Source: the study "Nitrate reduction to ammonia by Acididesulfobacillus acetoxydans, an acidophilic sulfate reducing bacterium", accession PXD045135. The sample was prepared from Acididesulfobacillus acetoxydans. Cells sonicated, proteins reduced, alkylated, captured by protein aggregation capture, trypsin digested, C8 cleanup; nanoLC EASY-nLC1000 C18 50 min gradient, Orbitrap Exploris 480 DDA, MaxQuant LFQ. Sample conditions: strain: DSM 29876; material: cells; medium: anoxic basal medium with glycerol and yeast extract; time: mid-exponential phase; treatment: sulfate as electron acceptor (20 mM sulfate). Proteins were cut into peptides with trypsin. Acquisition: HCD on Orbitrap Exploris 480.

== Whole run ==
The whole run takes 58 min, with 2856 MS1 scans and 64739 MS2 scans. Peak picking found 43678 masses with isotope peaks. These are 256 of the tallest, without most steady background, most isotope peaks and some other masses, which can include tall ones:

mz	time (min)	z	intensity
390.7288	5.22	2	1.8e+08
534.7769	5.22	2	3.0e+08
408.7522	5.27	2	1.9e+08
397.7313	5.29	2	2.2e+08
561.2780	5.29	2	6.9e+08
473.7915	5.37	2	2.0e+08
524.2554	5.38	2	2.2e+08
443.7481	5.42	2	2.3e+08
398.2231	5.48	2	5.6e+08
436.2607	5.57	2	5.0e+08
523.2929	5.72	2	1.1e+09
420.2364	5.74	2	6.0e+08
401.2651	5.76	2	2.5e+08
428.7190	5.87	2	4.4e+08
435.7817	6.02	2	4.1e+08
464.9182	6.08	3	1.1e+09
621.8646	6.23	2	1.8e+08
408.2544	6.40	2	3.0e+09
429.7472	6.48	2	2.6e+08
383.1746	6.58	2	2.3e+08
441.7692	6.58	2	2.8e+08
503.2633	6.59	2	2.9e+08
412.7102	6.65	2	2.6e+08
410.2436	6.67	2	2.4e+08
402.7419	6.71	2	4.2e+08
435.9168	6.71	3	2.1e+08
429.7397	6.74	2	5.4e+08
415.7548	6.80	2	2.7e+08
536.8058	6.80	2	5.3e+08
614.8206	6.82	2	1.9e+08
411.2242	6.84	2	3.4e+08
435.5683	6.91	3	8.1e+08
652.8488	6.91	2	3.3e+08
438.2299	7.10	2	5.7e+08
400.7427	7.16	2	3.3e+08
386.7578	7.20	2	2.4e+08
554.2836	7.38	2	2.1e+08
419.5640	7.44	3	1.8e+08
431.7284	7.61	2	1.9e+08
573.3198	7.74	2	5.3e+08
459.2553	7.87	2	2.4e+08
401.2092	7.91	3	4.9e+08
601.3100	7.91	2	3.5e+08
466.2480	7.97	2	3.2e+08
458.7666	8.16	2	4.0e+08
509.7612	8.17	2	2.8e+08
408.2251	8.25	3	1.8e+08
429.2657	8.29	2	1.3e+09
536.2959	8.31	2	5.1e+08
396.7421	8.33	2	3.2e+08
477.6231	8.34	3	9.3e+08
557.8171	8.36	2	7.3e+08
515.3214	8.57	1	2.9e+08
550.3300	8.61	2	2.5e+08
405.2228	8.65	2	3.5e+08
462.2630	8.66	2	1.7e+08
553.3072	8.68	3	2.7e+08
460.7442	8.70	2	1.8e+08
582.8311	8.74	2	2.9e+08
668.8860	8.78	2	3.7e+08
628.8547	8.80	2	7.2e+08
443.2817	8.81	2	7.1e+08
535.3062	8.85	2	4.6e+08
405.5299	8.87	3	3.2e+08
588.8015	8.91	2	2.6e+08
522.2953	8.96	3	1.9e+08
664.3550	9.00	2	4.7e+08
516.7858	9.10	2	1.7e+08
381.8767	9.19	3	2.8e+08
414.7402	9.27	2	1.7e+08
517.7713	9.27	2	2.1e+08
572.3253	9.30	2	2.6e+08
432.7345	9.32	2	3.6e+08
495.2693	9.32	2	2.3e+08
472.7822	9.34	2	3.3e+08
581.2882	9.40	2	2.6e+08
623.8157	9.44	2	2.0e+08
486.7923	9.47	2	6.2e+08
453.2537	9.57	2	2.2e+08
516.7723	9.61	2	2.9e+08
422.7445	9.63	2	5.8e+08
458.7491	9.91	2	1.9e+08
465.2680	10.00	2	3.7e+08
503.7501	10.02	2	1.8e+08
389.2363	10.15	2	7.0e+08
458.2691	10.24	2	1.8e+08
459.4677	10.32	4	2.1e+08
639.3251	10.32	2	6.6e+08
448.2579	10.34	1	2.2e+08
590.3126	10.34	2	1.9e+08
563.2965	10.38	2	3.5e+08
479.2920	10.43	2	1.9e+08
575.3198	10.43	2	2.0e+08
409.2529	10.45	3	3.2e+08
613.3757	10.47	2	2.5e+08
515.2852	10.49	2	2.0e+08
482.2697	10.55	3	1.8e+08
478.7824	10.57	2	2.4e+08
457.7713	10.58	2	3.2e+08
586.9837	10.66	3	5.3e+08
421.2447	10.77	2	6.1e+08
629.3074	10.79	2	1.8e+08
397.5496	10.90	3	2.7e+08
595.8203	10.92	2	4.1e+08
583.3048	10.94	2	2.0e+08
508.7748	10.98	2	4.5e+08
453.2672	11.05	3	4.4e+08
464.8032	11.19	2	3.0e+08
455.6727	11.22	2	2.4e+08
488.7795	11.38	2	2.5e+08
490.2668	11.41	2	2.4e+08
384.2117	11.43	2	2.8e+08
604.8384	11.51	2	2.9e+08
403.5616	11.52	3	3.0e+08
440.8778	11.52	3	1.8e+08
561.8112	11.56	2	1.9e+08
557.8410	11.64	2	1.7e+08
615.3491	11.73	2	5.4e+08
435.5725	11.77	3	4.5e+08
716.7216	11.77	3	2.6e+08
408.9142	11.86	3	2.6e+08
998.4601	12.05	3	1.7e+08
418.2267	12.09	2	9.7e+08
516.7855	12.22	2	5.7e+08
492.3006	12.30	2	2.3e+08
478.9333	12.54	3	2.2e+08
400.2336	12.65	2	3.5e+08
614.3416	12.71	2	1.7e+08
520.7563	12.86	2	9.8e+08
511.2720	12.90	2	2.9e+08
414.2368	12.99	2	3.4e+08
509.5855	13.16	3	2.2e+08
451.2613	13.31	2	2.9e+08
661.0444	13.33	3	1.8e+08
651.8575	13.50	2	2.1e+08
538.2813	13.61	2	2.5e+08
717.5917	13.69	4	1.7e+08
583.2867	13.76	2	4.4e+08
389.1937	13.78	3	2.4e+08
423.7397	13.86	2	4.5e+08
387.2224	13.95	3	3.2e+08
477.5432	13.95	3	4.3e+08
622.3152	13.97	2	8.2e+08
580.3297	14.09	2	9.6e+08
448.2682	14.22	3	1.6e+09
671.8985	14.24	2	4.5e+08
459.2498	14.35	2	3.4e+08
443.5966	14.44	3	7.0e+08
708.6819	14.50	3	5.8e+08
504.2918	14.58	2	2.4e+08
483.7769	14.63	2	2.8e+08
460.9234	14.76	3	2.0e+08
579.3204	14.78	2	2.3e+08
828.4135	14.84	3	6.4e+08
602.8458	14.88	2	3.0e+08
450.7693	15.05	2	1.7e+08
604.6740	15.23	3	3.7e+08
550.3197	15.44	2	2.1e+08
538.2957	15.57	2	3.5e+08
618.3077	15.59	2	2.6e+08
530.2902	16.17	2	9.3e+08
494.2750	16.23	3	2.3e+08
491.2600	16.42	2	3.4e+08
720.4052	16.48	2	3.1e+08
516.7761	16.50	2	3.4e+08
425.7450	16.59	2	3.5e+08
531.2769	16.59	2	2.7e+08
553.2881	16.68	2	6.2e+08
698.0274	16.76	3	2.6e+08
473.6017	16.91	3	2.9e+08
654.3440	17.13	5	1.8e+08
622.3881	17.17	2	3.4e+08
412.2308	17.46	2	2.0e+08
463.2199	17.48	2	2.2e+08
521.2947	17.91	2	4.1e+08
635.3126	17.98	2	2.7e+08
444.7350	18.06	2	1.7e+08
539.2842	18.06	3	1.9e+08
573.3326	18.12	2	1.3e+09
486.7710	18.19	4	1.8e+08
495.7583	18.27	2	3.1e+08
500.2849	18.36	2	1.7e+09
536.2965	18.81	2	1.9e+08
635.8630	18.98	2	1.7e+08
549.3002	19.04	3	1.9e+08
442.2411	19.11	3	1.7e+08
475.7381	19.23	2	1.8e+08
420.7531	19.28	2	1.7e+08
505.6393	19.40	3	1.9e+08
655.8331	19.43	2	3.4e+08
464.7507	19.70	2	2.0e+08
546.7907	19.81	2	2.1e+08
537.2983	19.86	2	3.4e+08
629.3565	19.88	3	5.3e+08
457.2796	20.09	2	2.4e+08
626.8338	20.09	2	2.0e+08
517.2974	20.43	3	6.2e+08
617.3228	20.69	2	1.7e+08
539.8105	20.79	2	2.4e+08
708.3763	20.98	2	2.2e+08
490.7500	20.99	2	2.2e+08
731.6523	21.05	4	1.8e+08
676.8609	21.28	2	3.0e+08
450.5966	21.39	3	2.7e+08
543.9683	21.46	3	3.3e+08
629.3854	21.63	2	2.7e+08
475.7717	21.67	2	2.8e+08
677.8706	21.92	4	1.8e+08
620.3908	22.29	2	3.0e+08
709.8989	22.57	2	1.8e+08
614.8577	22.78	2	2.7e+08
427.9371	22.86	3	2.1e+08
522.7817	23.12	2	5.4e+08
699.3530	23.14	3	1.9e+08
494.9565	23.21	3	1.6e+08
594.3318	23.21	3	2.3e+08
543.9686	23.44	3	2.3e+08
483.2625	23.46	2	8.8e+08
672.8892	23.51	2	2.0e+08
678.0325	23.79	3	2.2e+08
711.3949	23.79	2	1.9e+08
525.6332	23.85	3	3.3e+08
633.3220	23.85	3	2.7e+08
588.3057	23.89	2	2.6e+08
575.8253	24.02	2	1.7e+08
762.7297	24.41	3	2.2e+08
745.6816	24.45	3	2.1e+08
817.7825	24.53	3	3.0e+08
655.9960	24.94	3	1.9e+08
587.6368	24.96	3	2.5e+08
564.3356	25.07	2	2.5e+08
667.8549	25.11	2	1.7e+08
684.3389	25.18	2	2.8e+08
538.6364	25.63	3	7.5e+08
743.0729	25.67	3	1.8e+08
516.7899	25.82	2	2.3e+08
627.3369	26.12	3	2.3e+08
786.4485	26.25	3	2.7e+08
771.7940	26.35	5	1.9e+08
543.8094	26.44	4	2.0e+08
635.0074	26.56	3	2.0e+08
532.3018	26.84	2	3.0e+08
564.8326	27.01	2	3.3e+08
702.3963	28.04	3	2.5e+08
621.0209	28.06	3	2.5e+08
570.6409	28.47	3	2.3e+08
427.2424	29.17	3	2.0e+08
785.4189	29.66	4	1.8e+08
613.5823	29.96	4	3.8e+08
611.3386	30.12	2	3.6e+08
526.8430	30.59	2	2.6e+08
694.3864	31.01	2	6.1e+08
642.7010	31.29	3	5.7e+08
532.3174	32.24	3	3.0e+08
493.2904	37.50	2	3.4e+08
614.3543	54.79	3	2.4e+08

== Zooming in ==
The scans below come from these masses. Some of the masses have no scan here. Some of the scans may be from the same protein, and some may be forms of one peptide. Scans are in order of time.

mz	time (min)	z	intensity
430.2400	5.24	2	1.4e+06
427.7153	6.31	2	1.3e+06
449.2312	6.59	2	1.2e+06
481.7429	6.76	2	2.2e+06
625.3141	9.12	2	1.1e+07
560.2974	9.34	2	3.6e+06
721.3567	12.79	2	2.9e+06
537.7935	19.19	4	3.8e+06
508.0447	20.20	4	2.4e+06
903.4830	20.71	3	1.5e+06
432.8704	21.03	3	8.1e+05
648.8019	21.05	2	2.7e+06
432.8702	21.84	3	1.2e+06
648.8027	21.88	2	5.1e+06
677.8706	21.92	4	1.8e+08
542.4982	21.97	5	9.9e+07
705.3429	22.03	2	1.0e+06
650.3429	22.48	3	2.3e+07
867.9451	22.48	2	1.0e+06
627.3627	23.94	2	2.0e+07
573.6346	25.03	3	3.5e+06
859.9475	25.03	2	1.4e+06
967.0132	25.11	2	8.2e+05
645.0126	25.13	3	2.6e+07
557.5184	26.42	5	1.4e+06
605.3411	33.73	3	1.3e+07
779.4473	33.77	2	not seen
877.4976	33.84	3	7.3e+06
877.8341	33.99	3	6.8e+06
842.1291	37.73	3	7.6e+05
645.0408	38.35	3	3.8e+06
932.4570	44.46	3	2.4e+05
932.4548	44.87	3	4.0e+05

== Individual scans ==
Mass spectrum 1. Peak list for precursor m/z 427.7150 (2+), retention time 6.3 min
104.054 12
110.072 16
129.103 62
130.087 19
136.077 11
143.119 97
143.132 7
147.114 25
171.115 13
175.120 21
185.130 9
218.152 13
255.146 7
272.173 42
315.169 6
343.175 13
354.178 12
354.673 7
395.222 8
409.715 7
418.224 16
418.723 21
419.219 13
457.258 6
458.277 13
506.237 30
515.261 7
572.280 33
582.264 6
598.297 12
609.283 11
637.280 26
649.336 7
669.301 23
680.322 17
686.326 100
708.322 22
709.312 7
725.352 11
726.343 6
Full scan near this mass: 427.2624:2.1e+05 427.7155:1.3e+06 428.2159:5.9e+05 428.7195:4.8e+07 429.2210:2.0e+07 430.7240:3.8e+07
Annotation: imm M = 104.054 | y1-18 = 129.103 | y1-17 = 130.087 | imm Y = 136.077 | y1 = 147.114 | y2 = 218.152 | b3 = 343.175 | b4 = 506.237 | a5 = 609.283 | b5 = 637.280 | a6 = 680.322 | b6 = 708.322
First choice: RADYMAK
Match probability: 95%

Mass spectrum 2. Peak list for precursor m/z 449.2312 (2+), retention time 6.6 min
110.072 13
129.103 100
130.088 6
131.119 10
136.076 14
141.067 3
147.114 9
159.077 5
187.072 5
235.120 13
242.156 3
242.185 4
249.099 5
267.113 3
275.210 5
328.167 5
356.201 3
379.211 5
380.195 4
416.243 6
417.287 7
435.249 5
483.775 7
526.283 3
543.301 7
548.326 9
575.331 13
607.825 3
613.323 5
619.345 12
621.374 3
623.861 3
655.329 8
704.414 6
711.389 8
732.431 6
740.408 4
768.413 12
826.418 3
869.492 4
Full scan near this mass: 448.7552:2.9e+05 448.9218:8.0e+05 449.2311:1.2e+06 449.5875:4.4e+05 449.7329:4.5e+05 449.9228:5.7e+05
Annotation: y1-18 = 129.103 | y1-17 = 130.088 | imm Y = 136.076 | y1 = 147.114 | a2 = 159.077 | b2 = 187.072 | y6(2+) = 356.201 | y4 = 417.287 | y5 = 548.326 | y6 = 711.389 | y7 = 826.418
First choice: ADYMAKAK
Match probability: 98%

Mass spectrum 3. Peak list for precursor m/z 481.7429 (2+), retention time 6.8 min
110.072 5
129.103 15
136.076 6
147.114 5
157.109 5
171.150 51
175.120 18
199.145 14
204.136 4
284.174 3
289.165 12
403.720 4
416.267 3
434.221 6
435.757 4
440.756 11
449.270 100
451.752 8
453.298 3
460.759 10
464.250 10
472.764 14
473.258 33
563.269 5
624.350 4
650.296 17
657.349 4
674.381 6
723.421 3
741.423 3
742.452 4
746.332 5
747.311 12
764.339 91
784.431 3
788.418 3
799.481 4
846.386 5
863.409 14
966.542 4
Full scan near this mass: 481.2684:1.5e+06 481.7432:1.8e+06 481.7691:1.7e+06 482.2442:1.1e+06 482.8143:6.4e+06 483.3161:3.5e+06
Annotation: y1-18 = 157.109 | a2 = 171.150 | y1 = 175.120 | b2 = 199.145 | y3 = 434.221 | y4 = 563.269 | y5 = 650.296 | y6-18 = 746.332 | y6-17 = 747.311 | y6 = 764.339 | y7-17 = 846.386 | y7 = 863.409
First choice: VVNSEQMR
Match probability: 99%

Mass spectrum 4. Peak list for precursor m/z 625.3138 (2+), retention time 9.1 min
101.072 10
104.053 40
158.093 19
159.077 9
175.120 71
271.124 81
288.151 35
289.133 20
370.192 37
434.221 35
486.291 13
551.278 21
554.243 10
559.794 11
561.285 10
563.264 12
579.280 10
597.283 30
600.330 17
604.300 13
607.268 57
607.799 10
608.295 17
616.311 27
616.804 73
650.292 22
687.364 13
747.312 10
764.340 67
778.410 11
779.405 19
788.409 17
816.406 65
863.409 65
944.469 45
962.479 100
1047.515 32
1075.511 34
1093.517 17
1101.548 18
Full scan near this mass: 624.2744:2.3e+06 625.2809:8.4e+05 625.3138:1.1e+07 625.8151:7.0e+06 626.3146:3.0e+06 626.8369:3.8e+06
Against scan 3, this peptide measures about 287.14 Da heavier. The peaks in common include that scan's y1, y3, y4, y5, y6 and y7. Shifted by that mass: scan 3's b2 to 486.291 (b4 here).
Annotation: imm Q = 101.072 | imm M = 104.053 | y1-17 = 158.093 | y1 = 175.120 | b2-17 = 271.124 | b2 = 288.151 | y2-17 = 289.133 | b3-17 = 370.192 | y3 = 434.221 | b4 = 486.291 | y9-17(2+) = 551.278 | y9(2+) = 559.794 | y4 = 563.264 | b5 = 600.330 | parent-18(2+) = 616.311 | parent-17(2+) = 616.804 | y5 = 650.292 | b6 = 687.364 | y6-17 = 747.312 | y6 = 764.340 | a7 = 788.409 | b7 = 816.406 | y7 = 863.409 | b8 = 944.469 | y8 = 962.479 | a9 = 1047.515 | b9 = 1075.511 | y9-17 = 1101.548
First choice: MRVVNSEQMR
Match probability: 99%

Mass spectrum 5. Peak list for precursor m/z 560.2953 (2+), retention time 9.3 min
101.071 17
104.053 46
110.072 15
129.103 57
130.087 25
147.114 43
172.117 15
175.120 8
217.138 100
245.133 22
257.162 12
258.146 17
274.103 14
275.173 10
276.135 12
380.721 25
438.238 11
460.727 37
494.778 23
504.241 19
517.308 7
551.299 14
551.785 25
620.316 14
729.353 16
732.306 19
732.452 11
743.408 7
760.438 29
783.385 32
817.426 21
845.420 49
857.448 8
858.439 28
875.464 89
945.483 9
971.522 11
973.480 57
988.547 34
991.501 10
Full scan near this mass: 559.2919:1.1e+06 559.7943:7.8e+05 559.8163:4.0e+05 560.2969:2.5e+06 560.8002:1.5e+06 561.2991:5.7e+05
Annotation: imm Q = 101.071 | imm M = 104.053 | y1-18 = 129.103 | y1-17 = 130.087 | y1 = 147.114 | a2 = 217.138 | b2 = 245.133 | y2-18 = 257.162 | y2-17 = 258.146 | y2 = 275.173 | y6(2+) = 380.721 | y7(2+) = 438.238 | y8(2+) = 494.778 | parent-18(2+) = 551.299 | parent-17(2+) = 551.785 | y6-17 = 743.408 | y6 = 760.438 | a7 = 817.426 | b7 = 845.420 | y7-18 = 857.448 | y7-17 = 858.439 | y7 = 875.464 | a8 = 945.483 | y8-17 = 971.522 | b8 = 973.480 | y8 = 988.547
First choice: MLDSREIQK
Match probability: 99%

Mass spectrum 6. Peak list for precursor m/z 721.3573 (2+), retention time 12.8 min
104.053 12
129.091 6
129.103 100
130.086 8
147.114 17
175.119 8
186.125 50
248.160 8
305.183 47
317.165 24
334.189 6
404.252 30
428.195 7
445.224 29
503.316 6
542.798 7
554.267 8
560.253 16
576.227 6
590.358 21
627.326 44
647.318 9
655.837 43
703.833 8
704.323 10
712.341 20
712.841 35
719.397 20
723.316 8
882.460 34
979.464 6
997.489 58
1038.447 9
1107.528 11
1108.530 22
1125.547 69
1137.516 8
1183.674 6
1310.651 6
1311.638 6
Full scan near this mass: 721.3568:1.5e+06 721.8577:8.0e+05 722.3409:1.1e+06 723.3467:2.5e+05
Annotation: imm M = 104.053 | y1-18 = 129.103 | y1-17 = 130.086 | y1 = 147.114 | GK internal = 186.125 | y2 = 248.160 | y3 = 305.183 | b3 = 317.165 | y4 = 404.252 | b4-17 = 428.195 | b4 = 445.224 | y5 = 503.316 | y10-18(2+) = 554.267 | b5 = 560.253 | y6 = 590.358 | y11(2+) = 627.326 | y12-17(2+) = 647.318 | y12(2+) = 655.837 | parent-17(2+) = 712.841 | y7 = 719.397 | b6 = 723.316 | y8 = 882.460 | y9 = 997.489 | b9 = 1038.447 | y10-18 = 1107.528 | y10-17 = 1108.530 | y10 = 1125.547 | b10 = 1137.516 | y12 = 1310.651
First choice: MGKQDYESVVGTK
Match probability: 99%

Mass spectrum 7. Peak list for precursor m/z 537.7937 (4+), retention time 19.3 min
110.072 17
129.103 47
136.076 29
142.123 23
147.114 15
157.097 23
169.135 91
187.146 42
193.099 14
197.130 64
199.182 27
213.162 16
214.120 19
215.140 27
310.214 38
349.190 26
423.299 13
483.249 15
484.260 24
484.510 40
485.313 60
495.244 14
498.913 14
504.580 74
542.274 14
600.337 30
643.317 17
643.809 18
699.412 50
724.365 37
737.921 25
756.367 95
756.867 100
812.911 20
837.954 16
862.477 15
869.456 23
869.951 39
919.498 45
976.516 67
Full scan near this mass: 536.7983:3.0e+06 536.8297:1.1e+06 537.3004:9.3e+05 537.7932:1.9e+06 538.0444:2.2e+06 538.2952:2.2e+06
Annotation: y1-18 = 129.103 | imm Y = 136.076 | y1 = 147.114 | a2 = 187.146 | b2-18 = 197.130 | b2 = 215.140 | PVL internal = 310.214 | PVLL internal = 423.299 | y17(4+) = 484.260 | y17(4+) isotope = 484.510 | y13(3+) = 504.580 | y14(3+) = 542.274 | y11(2+) = 643.317 | y13-64(2+) = 724.365 | y13(2+) = 756.367 | y13(2+) isotope = 756.867 | y14(2+) = 812.911 | y15(2+) = 869.456 | y15(2+) isotope = 869.951
First choice: LTPVLLPESERADYM[Oxidation]AKAK
Match probability: 90%
Probably co-isolated: VGGYVDPLQK [z=2] - b2 = 157.097 | b3 = 214.120 | y4 = 485.313 | y5 = 600.337 | y6 = 699.412 | y7 = 862.477 | y8 = 919.498 | y9 = 976.516

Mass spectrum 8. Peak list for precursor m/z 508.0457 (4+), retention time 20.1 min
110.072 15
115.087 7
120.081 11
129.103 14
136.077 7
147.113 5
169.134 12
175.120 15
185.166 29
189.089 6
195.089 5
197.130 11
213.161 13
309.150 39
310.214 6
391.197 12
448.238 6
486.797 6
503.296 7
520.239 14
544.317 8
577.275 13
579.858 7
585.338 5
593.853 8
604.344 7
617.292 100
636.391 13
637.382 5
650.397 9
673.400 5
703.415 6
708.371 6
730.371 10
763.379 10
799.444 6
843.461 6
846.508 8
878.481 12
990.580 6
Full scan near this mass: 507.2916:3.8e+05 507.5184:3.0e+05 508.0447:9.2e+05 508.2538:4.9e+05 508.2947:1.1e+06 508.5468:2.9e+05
Annotation: imm H = 110.072 | PV-28 internal = 169.134 | y1 = 175.120 | a2 = 185.166 | HG internal = 195.089 | PV internal = 197.130 | b2 = 213.161 | y5(2+) = 309.150 | PVL internal = 310.214 | y3 = 391.197 | y4 = 520.239 | b11(2+) = 544.317 | b12-17(2+) = 585.338 | b12(2+) = 593.853 | y5 = 617.292 | b13(2+) = 650.397 | y6 = 730.371 | y7 = 843.461 | b10 = 990.580
First choice: LVSPHGGKLTPVLLPESER
Match probability: 99%

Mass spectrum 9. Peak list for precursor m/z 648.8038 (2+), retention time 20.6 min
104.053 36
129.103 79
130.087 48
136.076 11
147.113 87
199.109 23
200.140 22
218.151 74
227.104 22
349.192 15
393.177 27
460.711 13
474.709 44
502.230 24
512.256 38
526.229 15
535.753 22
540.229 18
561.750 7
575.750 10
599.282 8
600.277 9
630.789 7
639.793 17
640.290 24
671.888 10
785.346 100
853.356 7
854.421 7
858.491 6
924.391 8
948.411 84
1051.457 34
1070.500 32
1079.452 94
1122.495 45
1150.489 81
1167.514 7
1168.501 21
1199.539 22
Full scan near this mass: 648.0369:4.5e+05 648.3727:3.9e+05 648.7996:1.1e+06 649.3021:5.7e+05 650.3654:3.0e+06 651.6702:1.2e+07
Against scan 1, this peptide measures about 442.18 Da heavier. The peaks in common include that scan's y1 and y2. Shifted by that mass: scan 1's b3 to 785.346 (b7 here), b4 to 948.411 (b8 here), b5 to 1079.452 (b9 here), b6 to 1150.489 (b10 here).
Annotation: imm M = 104.053 | y1-18 = 129.103 | y1-17 = 130.087 | imm Y = 136.076 | y1 = 147.113 | a2 = 199.109 | y2-18 = 200.140 | y2 = 218.151 | b2 = 227.104 | y3 = 349.192 | b7(2+) = 393.177 | b8(2+) = 474.709 | ESER internal = 502.230 | y4 = 512.256 | y9(2+) = 535.753 | b9(2+) = 540.229 | b10(2+) = 575.750 | b5 = 599.282 | y10(2+) = 600.277 | parent-18(2+) = 639.793 | parent-17(2+) = 640.290 | b7 = 785.346 | y7 = 854.421 | b8 = 948.411 | a9 = 1051.457 | y9 = 1070.500 | b9 = 1079.452 | a10 = 1122.495 | b10 = 1150.489 | y10 = 1199.539
First choice: PESERADYMAK
Match probability: 99%

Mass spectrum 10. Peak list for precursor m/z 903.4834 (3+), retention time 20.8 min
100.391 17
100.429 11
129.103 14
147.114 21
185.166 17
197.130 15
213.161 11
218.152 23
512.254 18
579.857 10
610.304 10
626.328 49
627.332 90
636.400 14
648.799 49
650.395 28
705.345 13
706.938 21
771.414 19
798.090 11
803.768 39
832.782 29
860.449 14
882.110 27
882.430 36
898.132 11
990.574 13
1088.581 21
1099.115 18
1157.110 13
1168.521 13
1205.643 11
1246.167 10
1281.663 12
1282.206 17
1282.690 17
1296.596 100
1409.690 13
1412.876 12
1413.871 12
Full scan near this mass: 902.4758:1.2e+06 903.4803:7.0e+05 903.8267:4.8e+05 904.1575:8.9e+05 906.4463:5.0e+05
Against scan 8, this peptide measures about 679.27 Da heavier. Shared peaks include that scan's b2, b10 and b13(2+). Shifted by that mass, divided by the ion's charge: that scan's y5(2+) to 648.799 (y11(2+) here).
Annotation: y1-18 = 129.103 | y1 = 147.114 | a2 = 185.166 | PV internal = 197.130 | b2 = 213.161 | y2 = 218.152 | y4 = 512.254 | y11(2+) = 648.799 | b13(2+) = 650.395 | y12(2+) = 705.345 | b14(2+) = 706.938 | y22(3+) = 803.768 | b10 = 990.574 | b21(2+) = 1099.115 | b23(2+) = 1246.167 | b24(2+) = 1281.663 | y11 = 1296.596 | y12 = 1409.690 | b14 = 1412.876 | b14 isotope = 1413.871
First choice: LVSPHGGKLTPVLLPESERADYMAK
Match probability: 90%

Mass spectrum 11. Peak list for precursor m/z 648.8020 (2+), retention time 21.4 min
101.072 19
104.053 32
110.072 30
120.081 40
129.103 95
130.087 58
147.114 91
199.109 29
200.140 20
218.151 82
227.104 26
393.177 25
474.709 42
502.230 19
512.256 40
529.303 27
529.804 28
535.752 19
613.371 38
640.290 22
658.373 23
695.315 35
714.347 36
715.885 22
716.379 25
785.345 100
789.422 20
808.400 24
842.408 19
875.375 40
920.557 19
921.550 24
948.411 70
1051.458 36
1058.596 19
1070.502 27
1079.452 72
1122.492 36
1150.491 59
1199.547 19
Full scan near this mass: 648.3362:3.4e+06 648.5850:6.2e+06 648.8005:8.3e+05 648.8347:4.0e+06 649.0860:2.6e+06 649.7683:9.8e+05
The same precursor as scan 9. The peaks in common include that scan's b9, b10, y1, y2, y4, y9, y9(2+) and y10.
Annotation: imm M = 104.053 | y1-18 = 129.103 | y1-17 = 130.087 | y1 = 147.114 | a2 = 199.109 | y2-18 = 200.140 | y2 = 218.151 | b2 = 227.104 | b7(2+) = 393.177 | b8(2+) = 474.709 | ESER internal = 502.230 | y4 = 512.256 | y9(2+) = 535.752 | parent-17(2+) = 640.290 | b7 = 785.345 | b8 = 948.411 | a9 = 1051.458 | y9 = 1070.502 | b9 = 1079.452 | a10 = 1122.492 | b10 = 1150.491 | y10 = 1199.547
First choice: PESERADYMAK
Match probability: 99%

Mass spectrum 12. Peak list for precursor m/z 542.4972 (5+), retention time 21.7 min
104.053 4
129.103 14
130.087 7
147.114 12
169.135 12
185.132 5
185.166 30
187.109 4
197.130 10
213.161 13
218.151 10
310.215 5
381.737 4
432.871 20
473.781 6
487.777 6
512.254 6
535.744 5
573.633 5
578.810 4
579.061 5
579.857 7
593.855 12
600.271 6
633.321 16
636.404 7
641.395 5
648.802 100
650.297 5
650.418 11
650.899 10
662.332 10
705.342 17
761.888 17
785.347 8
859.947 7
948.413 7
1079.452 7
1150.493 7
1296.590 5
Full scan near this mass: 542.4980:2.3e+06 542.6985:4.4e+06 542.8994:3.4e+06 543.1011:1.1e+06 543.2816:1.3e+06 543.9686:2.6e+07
Same neutral mass as scan 10, at another charge. The peaks in common include scan 10's b2, y1, y2, y4, y11, y11(2+) and y12(2+).
Annotation: imm M = 104.053 | y1-18 = 129.103 | y1-17 = 130.087 | y1 = 147.114 | PV-28 internal = 169.135 | a2 = 185.166 | VS internal = 187.109 | PV internal = 197.130 | b2 = 213.161 | y2 = 218.151 | PVL internal = 310.215 | y11(3+) = 432.871 | y4 = 512.254 | y15(3+) = 573.633 | b12(2+) = 593.855 | y10(2+) = 600.271 | b13-18(2+) = 641.395 | y11(2+) = 648.802 | y12(2+) = 705.342 | y13(2+) = 761.888 | y15(2+) = 859.947 | y11 = 1296.590
First choice: LVSPHGGKLTPVLLPESERADYMAK
Match probability: 90%

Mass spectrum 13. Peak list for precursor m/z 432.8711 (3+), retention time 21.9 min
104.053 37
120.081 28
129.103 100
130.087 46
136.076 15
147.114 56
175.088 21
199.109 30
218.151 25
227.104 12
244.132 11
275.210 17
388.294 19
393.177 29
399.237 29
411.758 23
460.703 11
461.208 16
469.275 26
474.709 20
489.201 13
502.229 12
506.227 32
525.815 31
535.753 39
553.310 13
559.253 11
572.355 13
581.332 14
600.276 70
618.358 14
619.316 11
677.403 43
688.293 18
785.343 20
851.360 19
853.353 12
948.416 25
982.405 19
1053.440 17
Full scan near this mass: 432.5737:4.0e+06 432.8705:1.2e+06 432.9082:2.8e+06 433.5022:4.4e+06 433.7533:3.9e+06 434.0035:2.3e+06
Same neutral mass as scan 9, at another charge. Recurring here: that scan's b7, b7(2+), b8, b8(2+), y1, y2, y9(2+) and y10(2+).
Annotation: imm M = 104.053 | y1-18 = 129.103 | y1-17 = 130.087 | imm Y = 136.076 | y1 = 147.114 | a2 = 199.109 | y2 = 218.151 | b2 = 227.104 | b7(2+) = 393.177 | b8(2+) = 474.709 | ESER internal = 502.229 | y9(2+) = 535.753 | y10(2+) = 600.276 | b7 = 785.343 | b8 = 948.416
First choice: PESERADYMAK
Match probability: 99%

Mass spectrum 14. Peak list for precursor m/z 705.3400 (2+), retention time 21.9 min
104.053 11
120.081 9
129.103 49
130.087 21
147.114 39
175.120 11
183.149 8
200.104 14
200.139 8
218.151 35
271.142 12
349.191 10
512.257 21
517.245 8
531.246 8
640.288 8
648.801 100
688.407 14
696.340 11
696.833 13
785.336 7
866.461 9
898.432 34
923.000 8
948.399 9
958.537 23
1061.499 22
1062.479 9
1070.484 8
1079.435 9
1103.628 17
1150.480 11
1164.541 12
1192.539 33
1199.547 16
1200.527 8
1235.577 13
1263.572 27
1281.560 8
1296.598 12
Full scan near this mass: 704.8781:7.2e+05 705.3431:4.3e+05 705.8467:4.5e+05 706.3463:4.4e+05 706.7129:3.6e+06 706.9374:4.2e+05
Relative to scan 9, the neutral mass is about 113.07 Da heavier. Recurring here: scan 9's y1, y2, y3, y4 and y10. Moved by the same mass, divided by the ion's charge: that scan's b7 to 898.432 (b8 here), b8 to 1061.499 (b9 here), b8(2+) to 531.246 (b9(2+) here), b9 to 1192.539 (b10 here), b10 to 1263.572 (b11 here).
Annotation: imm M = 104.053 | y1-18 = 129.103 | y1-17 = 130.087 | y1 = 147.114 | a2 = 183.149 | y2-18 = 200.139 | y2 = 218.151 | y3 = 349.191 | y4 = 512.257 | b9(2+) = 531.246 | y11-17(2+) = 640.288 | y11(2+) = 648.801 | parent-18(2+) = 696.340 | parent-17(2+) = 696.833 | b8 = 898.432 | b9 = 1061.499 | a10 = 1164.541 | b10 = 1192.539 | y10 = 1199.547 | a11 = 1235.577 | b11 = 1263.572 | y11 = 1296.598
First choice: LPESERADYMAK
Match probability: 99%

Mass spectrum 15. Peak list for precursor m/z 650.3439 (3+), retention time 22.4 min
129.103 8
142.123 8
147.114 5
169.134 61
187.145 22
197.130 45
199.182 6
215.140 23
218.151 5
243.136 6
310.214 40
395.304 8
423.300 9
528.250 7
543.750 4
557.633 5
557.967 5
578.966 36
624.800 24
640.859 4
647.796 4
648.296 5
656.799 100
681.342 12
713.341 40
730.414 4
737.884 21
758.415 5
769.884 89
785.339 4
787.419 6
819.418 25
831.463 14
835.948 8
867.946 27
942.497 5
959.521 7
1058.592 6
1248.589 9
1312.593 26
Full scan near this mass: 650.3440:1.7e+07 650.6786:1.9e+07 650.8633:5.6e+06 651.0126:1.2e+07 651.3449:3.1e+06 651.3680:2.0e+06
Compared with scan 7, this peptide measures about 199.14 Da lighter. The peaks in common include that scan's b2 and y1. Shifted by that mass, divided by the ion's charge: scan 7's y11(2+) to 543.750 (y9(2+) here), y13(2+) to 656.799 (y11(2+) here), y14(2+) to 713.341 (y12(2+) here), y15(2+) to 769.884 (y13(2+) here).
Annotation: y1-18 = 129.103 | y1 = 147.114 | a2 = 187.145 | b2-18 = 197.130 | b2 = 215.140 | y2 = 218.151 | PVL internal = 310.214 | PVLL internal = 423.300 | y4 = 528.250 | y9(2+) = 543.750 | y15(3+) = 578.966 | y11-64(2+) = 624.800 | y11-18(2+) = 647.796 | y11-18(2+) isotope = 648.296 | y11(2+) = 656.799 | y12-64(2+) = 681.342 | y12(2+) = 713.341 | y13-64(2+) = 737.884 | y13(2+) = 769.884 | y14-64(2+) = 787.419 | y14(2+) = 819.418 | y15-64(2+) = 835.948 | y15(2+) = 867.946 | y11-64 = 1248.589 | y11 = 1312.593
First choice: LTPVLLPESERADYM[Oxidation]AK
Match probability: 99%
Probably co-isolated: EIVQTEINNLK [z=2] - b2 = 243.136 | y6 = 730.414 | y7 = 831.463 | y8 = 959.521 | y9 = 1058.592

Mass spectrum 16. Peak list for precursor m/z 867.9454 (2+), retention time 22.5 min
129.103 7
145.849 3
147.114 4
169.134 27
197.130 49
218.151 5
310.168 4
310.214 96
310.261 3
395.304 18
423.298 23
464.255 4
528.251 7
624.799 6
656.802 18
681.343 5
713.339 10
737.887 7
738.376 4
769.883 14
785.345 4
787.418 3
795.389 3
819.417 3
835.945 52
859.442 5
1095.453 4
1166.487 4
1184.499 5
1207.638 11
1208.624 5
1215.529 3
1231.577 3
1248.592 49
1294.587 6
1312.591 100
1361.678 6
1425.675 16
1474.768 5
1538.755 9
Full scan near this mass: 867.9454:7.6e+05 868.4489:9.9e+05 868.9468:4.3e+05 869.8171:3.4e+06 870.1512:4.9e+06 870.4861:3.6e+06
Compared with scan 15, this peptide measures about 214.13 Da lighter. The two peak together, so the shorter may have broken off the longer in the ion source. The peaks in common include that scan's y1, y2, y4, y11, y11(2+), y12(2+), y13(2+) and y14(2+).
Annotation: y1-18 = 129.103 | y1 = 147.114 | a2 = 169.134 | b2 = 197.130 | y2 = 218.151 | b3 = 310.214 | a4 = 395.304 | b4 = 423.298 | y4-64 = 464.255 | y4 = 528.251 | y11-64(2+) = 624.799 | y11(2+) = 656.802 | y12-64(2+) = 681.343 | y12(2+) = 713.339 | y13-64(2+) = 737.887 | y13(2+) = 769.883 | y14-64(2+) = 787.418 | y14(2+) = 819.417 | parent-64(2+) = 835.945 | b11 = 1207.638 | y10 = 1215.529 | y11-64 = 1248.592 | y11-18 = 1294.587 | y11 = 1312.591 | y12-64 = 1361.678 | y12 = 1425.675 | y13-64 = 1474.768 | y13 = 1538.755
First choice: PVLLPESERADYM[Oxidation]AK
Match probability: 99%

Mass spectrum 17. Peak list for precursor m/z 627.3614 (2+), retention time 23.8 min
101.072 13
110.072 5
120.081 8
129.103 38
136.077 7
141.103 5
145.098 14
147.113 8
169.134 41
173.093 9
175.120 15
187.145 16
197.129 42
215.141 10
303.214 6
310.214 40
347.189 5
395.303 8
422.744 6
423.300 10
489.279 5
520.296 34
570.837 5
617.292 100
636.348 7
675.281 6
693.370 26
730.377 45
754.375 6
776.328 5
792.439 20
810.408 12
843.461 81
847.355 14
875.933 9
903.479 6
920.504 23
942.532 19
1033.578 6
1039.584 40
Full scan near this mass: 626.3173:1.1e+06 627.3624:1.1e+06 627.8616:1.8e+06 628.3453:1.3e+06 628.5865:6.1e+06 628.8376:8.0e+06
Against scan 8, the neutral mass is about 775.45 Da lighter. Shared peaks include that scan's y1, y5, y6 and y7. Moved by the same mass: that scan's b10 to 215.141 (b2 here).
Annotation: y1 = 175.120 | a2 = 187.145 | b2-18 = 197.129 | b2 = 215.141 | PVL internal = 310.214 | PVLL internal = 423.300 | y9(2+) = 520.296 | y5 = 617.292 | y6 = 730.377 | y7 = 843.461 | y8 = 942.532 | y9 = 1039.584
First choice: LTPVLLPESER
Match probability: 99%

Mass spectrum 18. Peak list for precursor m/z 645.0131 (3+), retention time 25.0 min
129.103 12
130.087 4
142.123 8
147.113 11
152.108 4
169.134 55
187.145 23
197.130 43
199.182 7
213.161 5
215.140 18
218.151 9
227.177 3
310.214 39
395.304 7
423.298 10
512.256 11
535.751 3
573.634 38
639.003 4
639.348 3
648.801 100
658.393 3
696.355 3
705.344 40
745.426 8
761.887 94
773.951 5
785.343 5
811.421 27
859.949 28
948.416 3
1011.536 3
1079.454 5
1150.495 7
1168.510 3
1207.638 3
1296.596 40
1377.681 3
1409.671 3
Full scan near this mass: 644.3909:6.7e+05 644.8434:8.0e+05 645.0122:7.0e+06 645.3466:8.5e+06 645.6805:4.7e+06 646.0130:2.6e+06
Relative to scan 15, this peptide measures about 15.99 Da lighter. The peaks in common include scan 15's b2, y1 and y2. Moved by the same mass, divided by the ion's charge: scan 15's y4 to 512.256, y9(2+) to 535.751, y11 to 1296.596, y11(2+) to 648.801, y12(2+) to 705.344.
Annotation: y1-18 = 129.103 | y1-17 = 130.087 | y1 = 147.113 | a2 = 187.145 | b2-18 = 197.130 | LL-28 internal = 199.182 | VL internal = 213.161 | b2 = 215.140 | y2 = 218.151 | LL internal = 227.177 | PVL internal = 310.214 | PVLL internal = 423.298 | y4 = 512.256 | y9(2+) = 535.751 | y15(3+) = 573.634 | parent-18(3+) = 639.003 | y11(2+) = 648.801 | y12(2+) = 705.344 | y13(2+) = 761.887 | y14(2+) = 811.421 | y15(2+) = 859.949 | y11 = 1296.596 | y12 = 1409.671
First choice: LTPVLLPESERADYMAK
Match probability: 99%

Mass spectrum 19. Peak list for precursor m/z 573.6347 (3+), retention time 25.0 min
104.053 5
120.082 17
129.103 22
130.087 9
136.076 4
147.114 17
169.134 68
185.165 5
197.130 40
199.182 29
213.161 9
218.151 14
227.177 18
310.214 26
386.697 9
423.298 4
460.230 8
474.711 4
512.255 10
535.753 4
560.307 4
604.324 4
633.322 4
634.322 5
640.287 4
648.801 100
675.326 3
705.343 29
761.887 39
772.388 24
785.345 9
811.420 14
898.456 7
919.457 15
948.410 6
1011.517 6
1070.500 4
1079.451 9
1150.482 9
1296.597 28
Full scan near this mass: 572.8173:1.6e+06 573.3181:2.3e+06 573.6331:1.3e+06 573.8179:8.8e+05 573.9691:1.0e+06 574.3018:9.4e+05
Compared with scan 16, this peptide measures about 15.99 Da lighter. The peaks in common include scan 16's b2, b3, b4, y1 and y2. Moved by the same mass, divided by the ion's charge: scan 16's y4 to 512.255, y11 to 1296.597, y11(2+) to 648.801, y12(2+) to 705.343, y13(2+) to 761.887.
Annotation: imm M = 104.053 | y1-18 = 129.103 | y1-17 = 130.087 | imm Y = 136.076 | y1 = 147.114 | a2 = 169.134 | VL-28 internal = 185.165 | b2 = 197.130 | LL-28 internal = 199.182 | VL internal = 213.161 | y2 = 218.151 | LL internal = 227.177 | b3 = 310.214 | b4 = 423.298 | y4 = 512.255 | y9(2+) = 535.753 | b11(2+) = 604.324 | y11-17(2+) = 640.287 | y11(2+) = 648.801 | y12(2+) = 705.343 | y13(2+) = 761.887 | y14(2+) = 811.420 | y9 = 1070.500 | y11 = 1296.597
First choice: PVLLPESERADYMAK
Match probability: 99%

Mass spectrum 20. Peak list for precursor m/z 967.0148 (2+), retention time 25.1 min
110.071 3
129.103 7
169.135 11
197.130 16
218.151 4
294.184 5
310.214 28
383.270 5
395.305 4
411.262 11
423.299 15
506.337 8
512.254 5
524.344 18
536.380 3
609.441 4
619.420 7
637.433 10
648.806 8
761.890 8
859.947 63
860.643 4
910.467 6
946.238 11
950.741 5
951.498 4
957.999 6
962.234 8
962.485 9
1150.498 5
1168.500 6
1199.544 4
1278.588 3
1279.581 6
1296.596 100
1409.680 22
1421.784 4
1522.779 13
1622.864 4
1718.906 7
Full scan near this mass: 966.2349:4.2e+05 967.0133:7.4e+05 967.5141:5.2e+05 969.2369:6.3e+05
The same neutral mass as scan 18, at another charge and at about the same time. Shared peaks include scan 18's y2, y4, y11, y11(2+), y12, y13(2+) and y15(2+).
Annotation: y1-18 = 129.103 | b2-18 = 197.130 | y2 = 218.151 | b3-18 = 294.184 | PVL internal = 310.214 | a4 = 383.270 | b4 = 411.262 | PVLL internal = 423.299 | b5-18 = 506.337 | y4 = 512.254 | b5 = 524.344 | a6 = 609.441 | b6-18 = 619.420 | b6 = 637.433 | y11(2+) = 648.806 | y13(2+) = 761.890 | y15(2+) = 859.947 | y16(2+) = 910.467 | parent-18(2+) = 957.999 | y10 = 1199.544 | y11-18 = 1278.588 | y11-17 = 1279.581 | y11 = 1296.596 | y12 = 1409.680 | b13 = 1421.784 | y13 = 1522.779 | y15 = 1718.906
First choice: LTPVLLPESERADYMAK
Match probability: 99%

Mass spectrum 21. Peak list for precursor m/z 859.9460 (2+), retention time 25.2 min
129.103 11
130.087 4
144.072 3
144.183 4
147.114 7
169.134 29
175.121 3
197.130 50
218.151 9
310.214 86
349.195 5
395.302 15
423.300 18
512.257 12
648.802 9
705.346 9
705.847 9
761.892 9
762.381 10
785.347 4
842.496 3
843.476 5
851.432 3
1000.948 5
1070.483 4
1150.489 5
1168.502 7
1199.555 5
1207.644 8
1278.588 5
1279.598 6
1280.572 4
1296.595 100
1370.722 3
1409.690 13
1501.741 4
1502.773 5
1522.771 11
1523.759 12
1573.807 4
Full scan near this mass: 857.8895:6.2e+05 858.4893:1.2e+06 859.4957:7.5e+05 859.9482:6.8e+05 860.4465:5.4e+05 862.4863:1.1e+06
Same neutral mass as scan 19, in a different charge state and at about the same time. Shared peaks include that scan's b4, y1, y2, y4, y11, y11(2+), y12(2+) and y13(2+).
Annotation: y1-18 = 129.103 | y1-17 = 130.087 | y1 = 147.114 | a2 = 169.134 | b2 = 197.130 | y2 = 218.151 | b3 = 310.214 | y3 = 349.195 | a4 = 395.302 | b4 = 423.300 | y4 = 512.257 | y11(2+) = 648.802 | y12(2+) = 705.346 | y12(2+) isotope = 705.847 | y13(2+) = 761.892 | parent-17(2+) = 851.432 | y10 = 1199.555 | b11 = 1207.644 | y11-18 = 1278.588 | y11-18 isotope = 1279.598 | y11 = 1296.595 | b12 = 1370.722 | y12 = 1409.690 | b13 = 1501.741 | y13 = 1522.771
First choice: PVLLPESERADYMAK
Match probability: 99%

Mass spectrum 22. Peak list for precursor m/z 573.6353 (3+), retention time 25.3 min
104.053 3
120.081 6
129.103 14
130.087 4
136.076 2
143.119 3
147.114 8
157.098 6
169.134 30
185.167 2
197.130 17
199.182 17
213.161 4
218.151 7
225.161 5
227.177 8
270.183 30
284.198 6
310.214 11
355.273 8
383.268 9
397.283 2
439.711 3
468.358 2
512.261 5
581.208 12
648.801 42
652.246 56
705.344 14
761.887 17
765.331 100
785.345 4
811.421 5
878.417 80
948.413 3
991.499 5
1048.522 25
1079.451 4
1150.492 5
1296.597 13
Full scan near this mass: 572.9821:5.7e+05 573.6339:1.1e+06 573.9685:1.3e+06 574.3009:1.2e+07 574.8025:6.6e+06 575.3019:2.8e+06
Same precursor as scan 19 and at about the same time. Recurring here: scan 19's y1, y2, y4, y11, y11(2+), y12(2+), y13(2+) and y14(2+).
Annotation: imm M = 104.053 | y1-18 = 129.103 | y1-17 = 130.087 | imm Y = 136.076 | y1 = 147.114 | a2 = 169.134 | b2 = 197.130 | y2 = 218.151 | b3 = 310.214 | y4 = 512.261 | y11(2+) = 648.801 | y12(2+) = 705.344 | y13(2+) = 761.887 | y14(2+) = 811.421 | y11 = 1296.597
First choice: PVLLPESERADYMAK
Match probability: 99%

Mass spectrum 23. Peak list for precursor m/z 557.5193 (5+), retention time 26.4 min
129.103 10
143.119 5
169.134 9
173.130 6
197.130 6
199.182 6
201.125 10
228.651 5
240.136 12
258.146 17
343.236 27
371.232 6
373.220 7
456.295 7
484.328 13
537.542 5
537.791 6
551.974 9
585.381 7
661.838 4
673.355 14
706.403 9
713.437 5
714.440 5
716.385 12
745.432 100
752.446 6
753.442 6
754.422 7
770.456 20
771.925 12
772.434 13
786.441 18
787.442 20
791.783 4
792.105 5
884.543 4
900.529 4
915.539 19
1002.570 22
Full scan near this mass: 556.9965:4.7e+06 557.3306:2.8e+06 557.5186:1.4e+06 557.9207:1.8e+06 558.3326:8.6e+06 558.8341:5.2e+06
Annotation: b2-18 = 197.130 | y4(2+) = 228.651 | y4 = 456.295 | y19(3+) = 716.385 | y21(3+) = 791.783
First choice: LTPVLLPESERADYMAKAKTLPAIR
Match probability: 60%
Probably co-isolated: ISGIPITVGMK [z=2] - b2 = 201.125 | b3 = 258.146 | b4 = 371.232 | y7 = 745.432 | y9 = 915.539 | y10 = 1002.570

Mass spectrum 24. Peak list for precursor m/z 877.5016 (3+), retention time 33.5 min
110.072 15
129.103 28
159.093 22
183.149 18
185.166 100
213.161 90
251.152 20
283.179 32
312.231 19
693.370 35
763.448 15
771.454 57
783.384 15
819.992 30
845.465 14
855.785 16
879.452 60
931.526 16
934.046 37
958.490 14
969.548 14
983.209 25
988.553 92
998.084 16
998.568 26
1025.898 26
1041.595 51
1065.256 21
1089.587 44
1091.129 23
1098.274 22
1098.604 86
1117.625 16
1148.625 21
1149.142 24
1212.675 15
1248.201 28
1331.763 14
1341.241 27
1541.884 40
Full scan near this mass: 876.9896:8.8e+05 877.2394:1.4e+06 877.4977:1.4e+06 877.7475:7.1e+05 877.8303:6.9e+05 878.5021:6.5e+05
Annotation: imm H = 110.072 | y1-18 = 129.103 | imm W = 159.093 | b2 = 251.152 | b7 = 693.370 | y15(2+) = 771.454 | b8 = 879.452 | y9 = 931.526 | b9-18 = 958.490 | b10 = 1089.587 | y11 = 1117.625 | b22-18(2+) = 1148.625 | y13 = 1331.763 | y15 = 1541.884
First choice: HLSNGLAWPIPITLSVSKEQAAGLK
Match probability: 90%

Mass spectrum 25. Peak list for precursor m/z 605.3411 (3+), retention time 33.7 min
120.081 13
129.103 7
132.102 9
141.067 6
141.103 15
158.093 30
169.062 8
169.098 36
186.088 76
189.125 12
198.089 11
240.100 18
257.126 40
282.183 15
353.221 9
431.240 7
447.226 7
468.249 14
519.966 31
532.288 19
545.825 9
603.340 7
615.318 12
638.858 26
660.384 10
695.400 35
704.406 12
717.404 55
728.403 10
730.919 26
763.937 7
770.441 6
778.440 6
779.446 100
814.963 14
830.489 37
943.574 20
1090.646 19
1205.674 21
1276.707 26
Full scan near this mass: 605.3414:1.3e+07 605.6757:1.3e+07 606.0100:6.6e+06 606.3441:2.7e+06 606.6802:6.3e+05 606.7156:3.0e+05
Annotation: imm F = 120.081 | AP-28 internal = 141.103 | a2 = 158.093 | b2-17 = 169.062 | AP internal = 169.098 | b2 = 186.088 | b3-17 = 240.100 | b3 = 257.126 | PAI internal = 282.183 | APAI internal = 353.221 | y5 = 431.240 | IADF internal = 447.226 | PAIAD internal = 468.249 | y16(3+) = 519.966 | y6 = 532.288 | y11(2+) = 545.825 | y12(2+) = 603.340 | PAIADF internal = 615.318 | y13(2+) = 638.858 | y7 = 660.384 | y14(2+) = 695.400 | y8 = 717.404 | y15(2+) = 730.919 | y16-18(2+) = 770.441 | y16(2+) = 779.446 | y17(2+) = 814.963 | y9 = 830.489 | y10 = 943.574 | y11 = 1090.646 | y12 = 1205.674 | y13 = 1276.707
First choice: NAAPAIADFLLGKTAGGAR
Match probability: 99%

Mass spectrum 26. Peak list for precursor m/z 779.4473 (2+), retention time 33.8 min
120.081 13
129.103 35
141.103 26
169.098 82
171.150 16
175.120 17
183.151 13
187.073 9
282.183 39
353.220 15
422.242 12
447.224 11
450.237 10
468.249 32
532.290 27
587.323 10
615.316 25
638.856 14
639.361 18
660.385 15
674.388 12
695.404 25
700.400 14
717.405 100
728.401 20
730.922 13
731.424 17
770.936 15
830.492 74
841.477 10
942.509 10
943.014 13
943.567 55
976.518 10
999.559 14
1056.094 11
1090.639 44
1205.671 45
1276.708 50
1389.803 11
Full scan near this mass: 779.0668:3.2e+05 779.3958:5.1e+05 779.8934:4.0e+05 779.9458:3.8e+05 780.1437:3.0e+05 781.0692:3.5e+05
Compared with scan 25, the neutral mass is about 256.12 Da lighter. Recurring here: that scan's y9, y10, y11, y12, y13, y13(2+), y14(2+) and y15(2+). Shifted by that mass: scan 25's y5 to 175.120 (y1 here).
Annotation: imm F = 120.081 | a2 = 141.103 | b2 = 169.098 | y1 = 175.120 | AD internal = 187.073 | b3 = 282.183 | b4 = 353.220 | IADF internal = 447.224 | b5-18 = 450.237 | b5 = 468.249 | y6 = 532.290 | a6 = 587.323 | b6 = 615.316 | y13(2+) = 638.856 | y13(2+) isotope = 639.361 | y7 = 660.385 | y14(2+) = 695.404 | y8 = 717.405 | b7 = 728.401 | y15(2+) = 730.922 | y15(2+) isotope = 731.424 | parent-17(2+) = 770.936 | y9 = 830.492 | b8 = 841.477 | y10 = 943.567 | y11 = 1090.639 | y12 = 1205.671 | y13 = 1276.708 | y14 = 1389.803
First choice: PAIADFLLGKTAGGAR
Match probability: 99%

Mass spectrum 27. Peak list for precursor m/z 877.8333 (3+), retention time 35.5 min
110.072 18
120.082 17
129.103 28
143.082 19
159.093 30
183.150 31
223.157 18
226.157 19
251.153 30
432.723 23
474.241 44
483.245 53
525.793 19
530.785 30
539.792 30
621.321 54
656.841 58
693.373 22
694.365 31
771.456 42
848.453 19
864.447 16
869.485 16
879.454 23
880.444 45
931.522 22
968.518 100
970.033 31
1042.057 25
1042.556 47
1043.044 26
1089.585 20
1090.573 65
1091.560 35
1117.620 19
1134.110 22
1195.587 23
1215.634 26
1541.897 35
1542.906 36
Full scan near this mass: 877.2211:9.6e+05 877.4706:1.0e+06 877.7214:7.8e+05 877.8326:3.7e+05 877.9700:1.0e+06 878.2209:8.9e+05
Annotation: imm H = 110.072 | y1-18 = 129.103 | imm W = 159.093 | a2 = 223.157 | b2 = 251.153 | b7 = 693.373 | y15(2+) = 771.456 | b8 = 879.454 | y9 = 931.522 | b10 = 1089.585 | y11 = 1117.620 | y15 = 1541.897 | y15 isotope = 1542.906
First choice: HLSNGLAWPIPITLSVSKEQAAGLK as its M+1 isotope
Match probability: 75%
Could also be: HLSN[Deamidated]GLAWPIPITLSVSKEQAAGLK (prob. 10%)

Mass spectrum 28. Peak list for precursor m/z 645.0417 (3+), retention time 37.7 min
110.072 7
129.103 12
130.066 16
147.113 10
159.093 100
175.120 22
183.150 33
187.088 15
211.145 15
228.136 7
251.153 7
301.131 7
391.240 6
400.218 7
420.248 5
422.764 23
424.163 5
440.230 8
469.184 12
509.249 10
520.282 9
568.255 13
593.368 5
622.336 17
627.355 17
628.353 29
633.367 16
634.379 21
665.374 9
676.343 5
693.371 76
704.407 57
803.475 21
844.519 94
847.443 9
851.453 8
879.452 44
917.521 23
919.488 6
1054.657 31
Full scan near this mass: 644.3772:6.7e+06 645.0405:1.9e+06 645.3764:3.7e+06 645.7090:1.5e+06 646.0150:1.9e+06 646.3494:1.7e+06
Compared with scan 24, the neutral mass is about 697.38 Da lighter. Recurring here: scan 24's b2, b7 and b8. Shifted by that mass, divided by the ion's charge: scan 24's y11 to 420.248 (y4 here), y13 to 634.379 (y6 here), y15 to 844.519 (y8 here), y15(2+) to 422.764 (y8(2+) here).
Annotation: imm H = 110.072 | y1-18 = 129.103 | y1 = 147.113 | imm W = 159.093 | PI-28 internal = 183.150 | PI internal = 211.145 | b2 = 251.153 | y4 = 420.248 | y8(2+) = 422.764 | b8(2+) = 440.230 | b5 = 509.249 | b6 = 622.336 | y6 = 634.379 | a7 = 665.374 | b7-17 = 676.343 | b7 = 693.371 | y8 = 844.519 | a8 = 851.453 | b8 = 879.452 | y10 = 1054.657
First choice: HLSNGLAWPIPITLSVSK
Match probability: 99%
Probably co-isolated: EGWNVALEMLK [z=2] - y3 = 391.240 | y4 = 520.282 | y5 = 633.367 | y6 = 704.407 | y7 = 803.475 | y8 = 917.521

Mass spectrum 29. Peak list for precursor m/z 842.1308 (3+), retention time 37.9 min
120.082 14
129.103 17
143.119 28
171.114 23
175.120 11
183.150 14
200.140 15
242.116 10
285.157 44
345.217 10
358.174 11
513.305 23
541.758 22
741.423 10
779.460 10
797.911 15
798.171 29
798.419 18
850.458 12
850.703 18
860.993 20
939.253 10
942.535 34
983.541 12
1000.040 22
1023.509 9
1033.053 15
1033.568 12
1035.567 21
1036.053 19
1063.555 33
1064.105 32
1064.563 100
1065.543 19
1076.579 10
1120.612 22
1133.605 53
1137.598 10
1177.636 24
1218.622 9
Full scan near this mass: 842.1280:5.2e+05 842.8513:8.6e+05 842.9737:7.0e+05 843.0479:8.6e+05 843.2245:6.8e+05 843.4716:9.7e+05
Annotation: imm F = 120.082 | a2 = 143.119 | b2 = 171.114 | y1 = 175.120 | b3 = 285.157 | y13(2+) = 779.460 | y14(2+) = 860.993 | y15(2+) = 942.535 | y16(2+) = 1000.040 | y17(2+) = 1035.567 | y19(2+) = 1120.612 | y20(2+) = 1177.636
First choice: AVNLGADYYILKPFDLETLGRR
Match probability: 90%
Probably co-isolated: QGNKLVLTVGKSHPVELTPSEGIEIEVPAPTK [z=4] - y3 = 345.217 | y5 = 513.305 | y7 = 741.423 | y9 = 983.541

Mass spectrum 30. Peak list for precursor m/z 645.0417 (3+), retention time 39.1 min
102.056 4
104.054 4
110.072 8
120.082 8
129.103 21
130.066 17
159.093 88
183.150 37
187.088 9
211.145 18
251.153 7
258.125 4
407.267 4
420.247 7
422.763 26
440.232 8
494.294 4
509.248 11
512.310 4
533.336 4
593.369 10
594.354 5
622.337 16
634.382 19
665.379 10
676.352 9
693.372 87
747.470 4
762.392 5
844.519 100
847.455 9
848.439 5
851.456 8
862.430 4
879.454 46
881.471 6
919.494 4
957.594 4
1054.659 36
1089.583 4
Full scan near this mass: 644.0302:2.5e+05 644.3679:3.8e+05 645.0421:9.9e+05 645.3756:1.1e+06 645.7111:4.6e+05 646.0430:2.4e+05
The same precursor as scan 28. Recurring here: that scan's b7, b8, b8(2+), y4, y6, y8, y8(2+) and y10.
Annotation: imm H = 110.072 | y1-18 = 129.103 | imm W = 159.093 | PI-28 internal = 183.150 | PI internal = 211.145 | b2 = 251.153 | AW internal = 258.125 | y4 = 420.247 | y8(2+) = 422.763 | b8(2+) = 440.232 | b5 = 509.248 | PITLS internal = 512.310 | y5 = 533.336 | b6 = 622.337 | y6 = 634.382 | a7 = 665.379 | b7-17 = 676.352 | b7 = 693.372 | y7 = 747.470 | y8 = 844.519 | a8 = 851.456 | b8-17 = 862.430 | b8 = 879.454 | y9 = 957.594 | y10 = 1054.659 | b10 = 1089.583
First choice: HLSNGLAWPIPITLSVSK
Match probability: 99%

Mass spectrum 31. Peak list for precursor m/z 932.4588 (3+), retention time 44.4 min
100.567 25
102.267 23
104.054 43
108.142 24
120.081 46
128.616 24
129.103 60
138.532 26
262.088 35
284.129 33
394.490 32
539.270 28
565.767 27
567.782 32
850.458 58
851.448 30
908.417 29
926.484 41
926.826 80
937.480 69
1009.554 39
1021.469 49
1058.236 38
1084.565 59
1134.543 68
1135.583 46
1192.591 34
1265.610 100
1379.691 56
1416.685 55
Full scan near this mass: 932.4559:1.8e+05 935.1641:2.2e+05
Annotation: imm M = 104.054 | imm F = 120.081 | y1-18 = 129.103 | GM[Oxidation]G internal = 262.088 | y5 = 539.270 | b10(2+) = 567.782 | y8 = 850.458 | y9 = 937.480 | b9 = 1021.469 | y10 = 1084.565 | b10 = 1134.543 | b11 = 1265.610 | y14 = 1416.685
First choice: MTSRETSDLLMIGM[Oxidation]GAFSPLTGFMGK as its M+1 isotope
Match probability: 90%

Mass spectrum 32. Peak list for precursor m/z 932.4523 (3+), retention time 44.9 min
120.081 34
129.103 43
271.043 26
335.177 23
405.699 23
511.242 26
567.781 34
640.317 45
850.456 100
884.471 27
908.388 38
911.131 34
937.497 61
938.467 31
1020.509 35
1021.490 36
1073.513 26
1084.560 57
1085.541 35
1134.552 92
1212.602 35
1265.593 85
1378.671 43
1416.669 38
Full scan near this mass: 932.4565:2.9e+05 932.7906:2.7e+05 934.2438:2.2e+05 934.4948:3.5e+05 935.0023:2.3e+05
Annotation: imm F = 120.081 | y1-18 = 129.103 | y3 = 335.177 | b9(2+) = 511.242 | b10(2+) = 567.781 | y6 = 640.317 | y8 = 850.456 | b8 = 908.388 | y9 = 937.497 | b19(2+) = 1021.490 | y10 = 1084.560 | b10 = 1134.552 | y12 = 1212.602 | b11 = 1265.593 | b12 = 1378.671 | y14 = 1416.669
First choice: MTSRETSDLLMIGM[Oxidation]GAFSPLTGFMGK as its M+1 isotope
Match probability: 90%

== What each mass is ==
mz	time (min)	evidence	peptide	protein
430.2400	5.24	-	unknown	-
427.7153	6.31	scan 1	RADYMAK	sat
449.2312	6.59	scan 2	ADYMAKAK	sat
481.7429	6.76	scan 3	VVNSEQMR	nnrE
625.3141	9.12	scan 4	MRVVNSEQMR	nnrE
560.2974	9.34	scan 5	MLDSREIQK	fabZ
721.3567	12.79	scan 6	MGKQDYESVVGTK	sat
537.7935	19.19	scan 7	LTPVLLPESERADYM[Oxidation]AKAK	sat
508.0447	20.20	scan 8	LVSPHGGKLTPVLLPESER	sat
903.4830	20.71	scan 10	LVSPHGGKLTPVLLPESERADYMAK	sat
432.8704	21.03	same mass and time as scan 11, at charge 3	PESERADYMAK	sat
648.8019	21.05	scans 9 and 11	PESERADYMAK	sat
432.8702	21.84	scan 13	PESERADYMAK	sat
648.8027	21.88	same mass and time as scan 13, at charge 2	PESERADYMAK	sat
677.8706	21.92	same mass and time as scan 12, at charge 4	LVSPHGGKLTPVLLPESERADYMAK	sat
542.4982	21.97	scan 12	LVSPHGGKLTPVLLPESERADYMAK	sat
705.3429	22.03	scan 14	LPESERADYMAK	sat
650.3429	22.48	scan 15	LTPVLLPESERADYM[Oxidation]AK	sat
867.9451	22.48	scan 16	PVLLPESERADYM[Oxidation]AK	sat
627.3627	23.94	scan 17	LTPVLLPESER	sat
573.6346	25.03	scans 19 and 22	PVLLPESERADYMAK	sat
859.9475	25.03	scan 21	PVLLPESERADYMAK	sat
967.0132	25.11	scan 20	LTPVLLPESERADYMAK	sat
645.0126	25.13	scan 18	LTPVLLPESERADYMAK	sat
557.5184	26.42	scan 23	LTPVLLPESERADYMAKAKTLPAIR (uncertain)	sat, if the peptide is right
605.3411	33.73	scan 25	NAAPAIADFLLGKTAGGAR	Methylase involved in ubiquinone/menaquinone biosynthesis (A0A8S0XZV2)
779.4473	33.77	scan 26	PAIADFLLGKTAGGAR	Methylase involved in ubiquinone/menaquinone biosynthesis (A0A8S0XZV2)
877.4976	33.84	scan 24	HLSNGLAWPIPITLSVSKEQAAGLK	sat
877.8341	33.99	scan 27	HLSNGLAWPIPITLSVSKEQAAGLK as its M+1 isotope (uncertain)	sat
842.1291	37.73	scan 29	AVNLGADYYILKPFDLETLGRR	Stage 0 sporulation protein A homolog (A0A8S0Y3I4)
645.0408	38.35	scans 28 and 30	HLSNGLAWPIPITLSVSK	sat
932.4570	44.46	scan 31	MTSRETSDLLMIGM[Oxidation]GAFSPLTGFMGK as its M+1 isotope	sat
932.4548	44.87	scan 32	MTSRETSDLLMIGM[Oxidation]GAFSPLTGFMGK as its M+1 isotope	sat

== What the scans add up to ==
- Scans 1, 2, 6, 7, 8, 9, 10, 11, 12, 13, 14, 15, 16, 17, 18, 19, 20, 21, 22, 24, 27, 28, 30, 31 and 32: 14 peptides of Sulfate adenylyltransferase (sat, A0A8S0WL52). These scans cover residues 5-31 and 38-98 of its 390 residues. Scan 23 may belong here too.
- Scans 3 and 4: 2 peptides of Bifunctional NAD(P)H-hydrate repair enzyme (nnrE, A0A8S0Y2D9). These scans cover residues 1-10 of its 528 residues.
- Scans 25 and 26: 2 peptides of Methylase involved in ubiquinone/menaquinone biosynthesis (DEACI_1738, A0A8S0XZV2). These scans cover residues 136-154 of its 310 residues.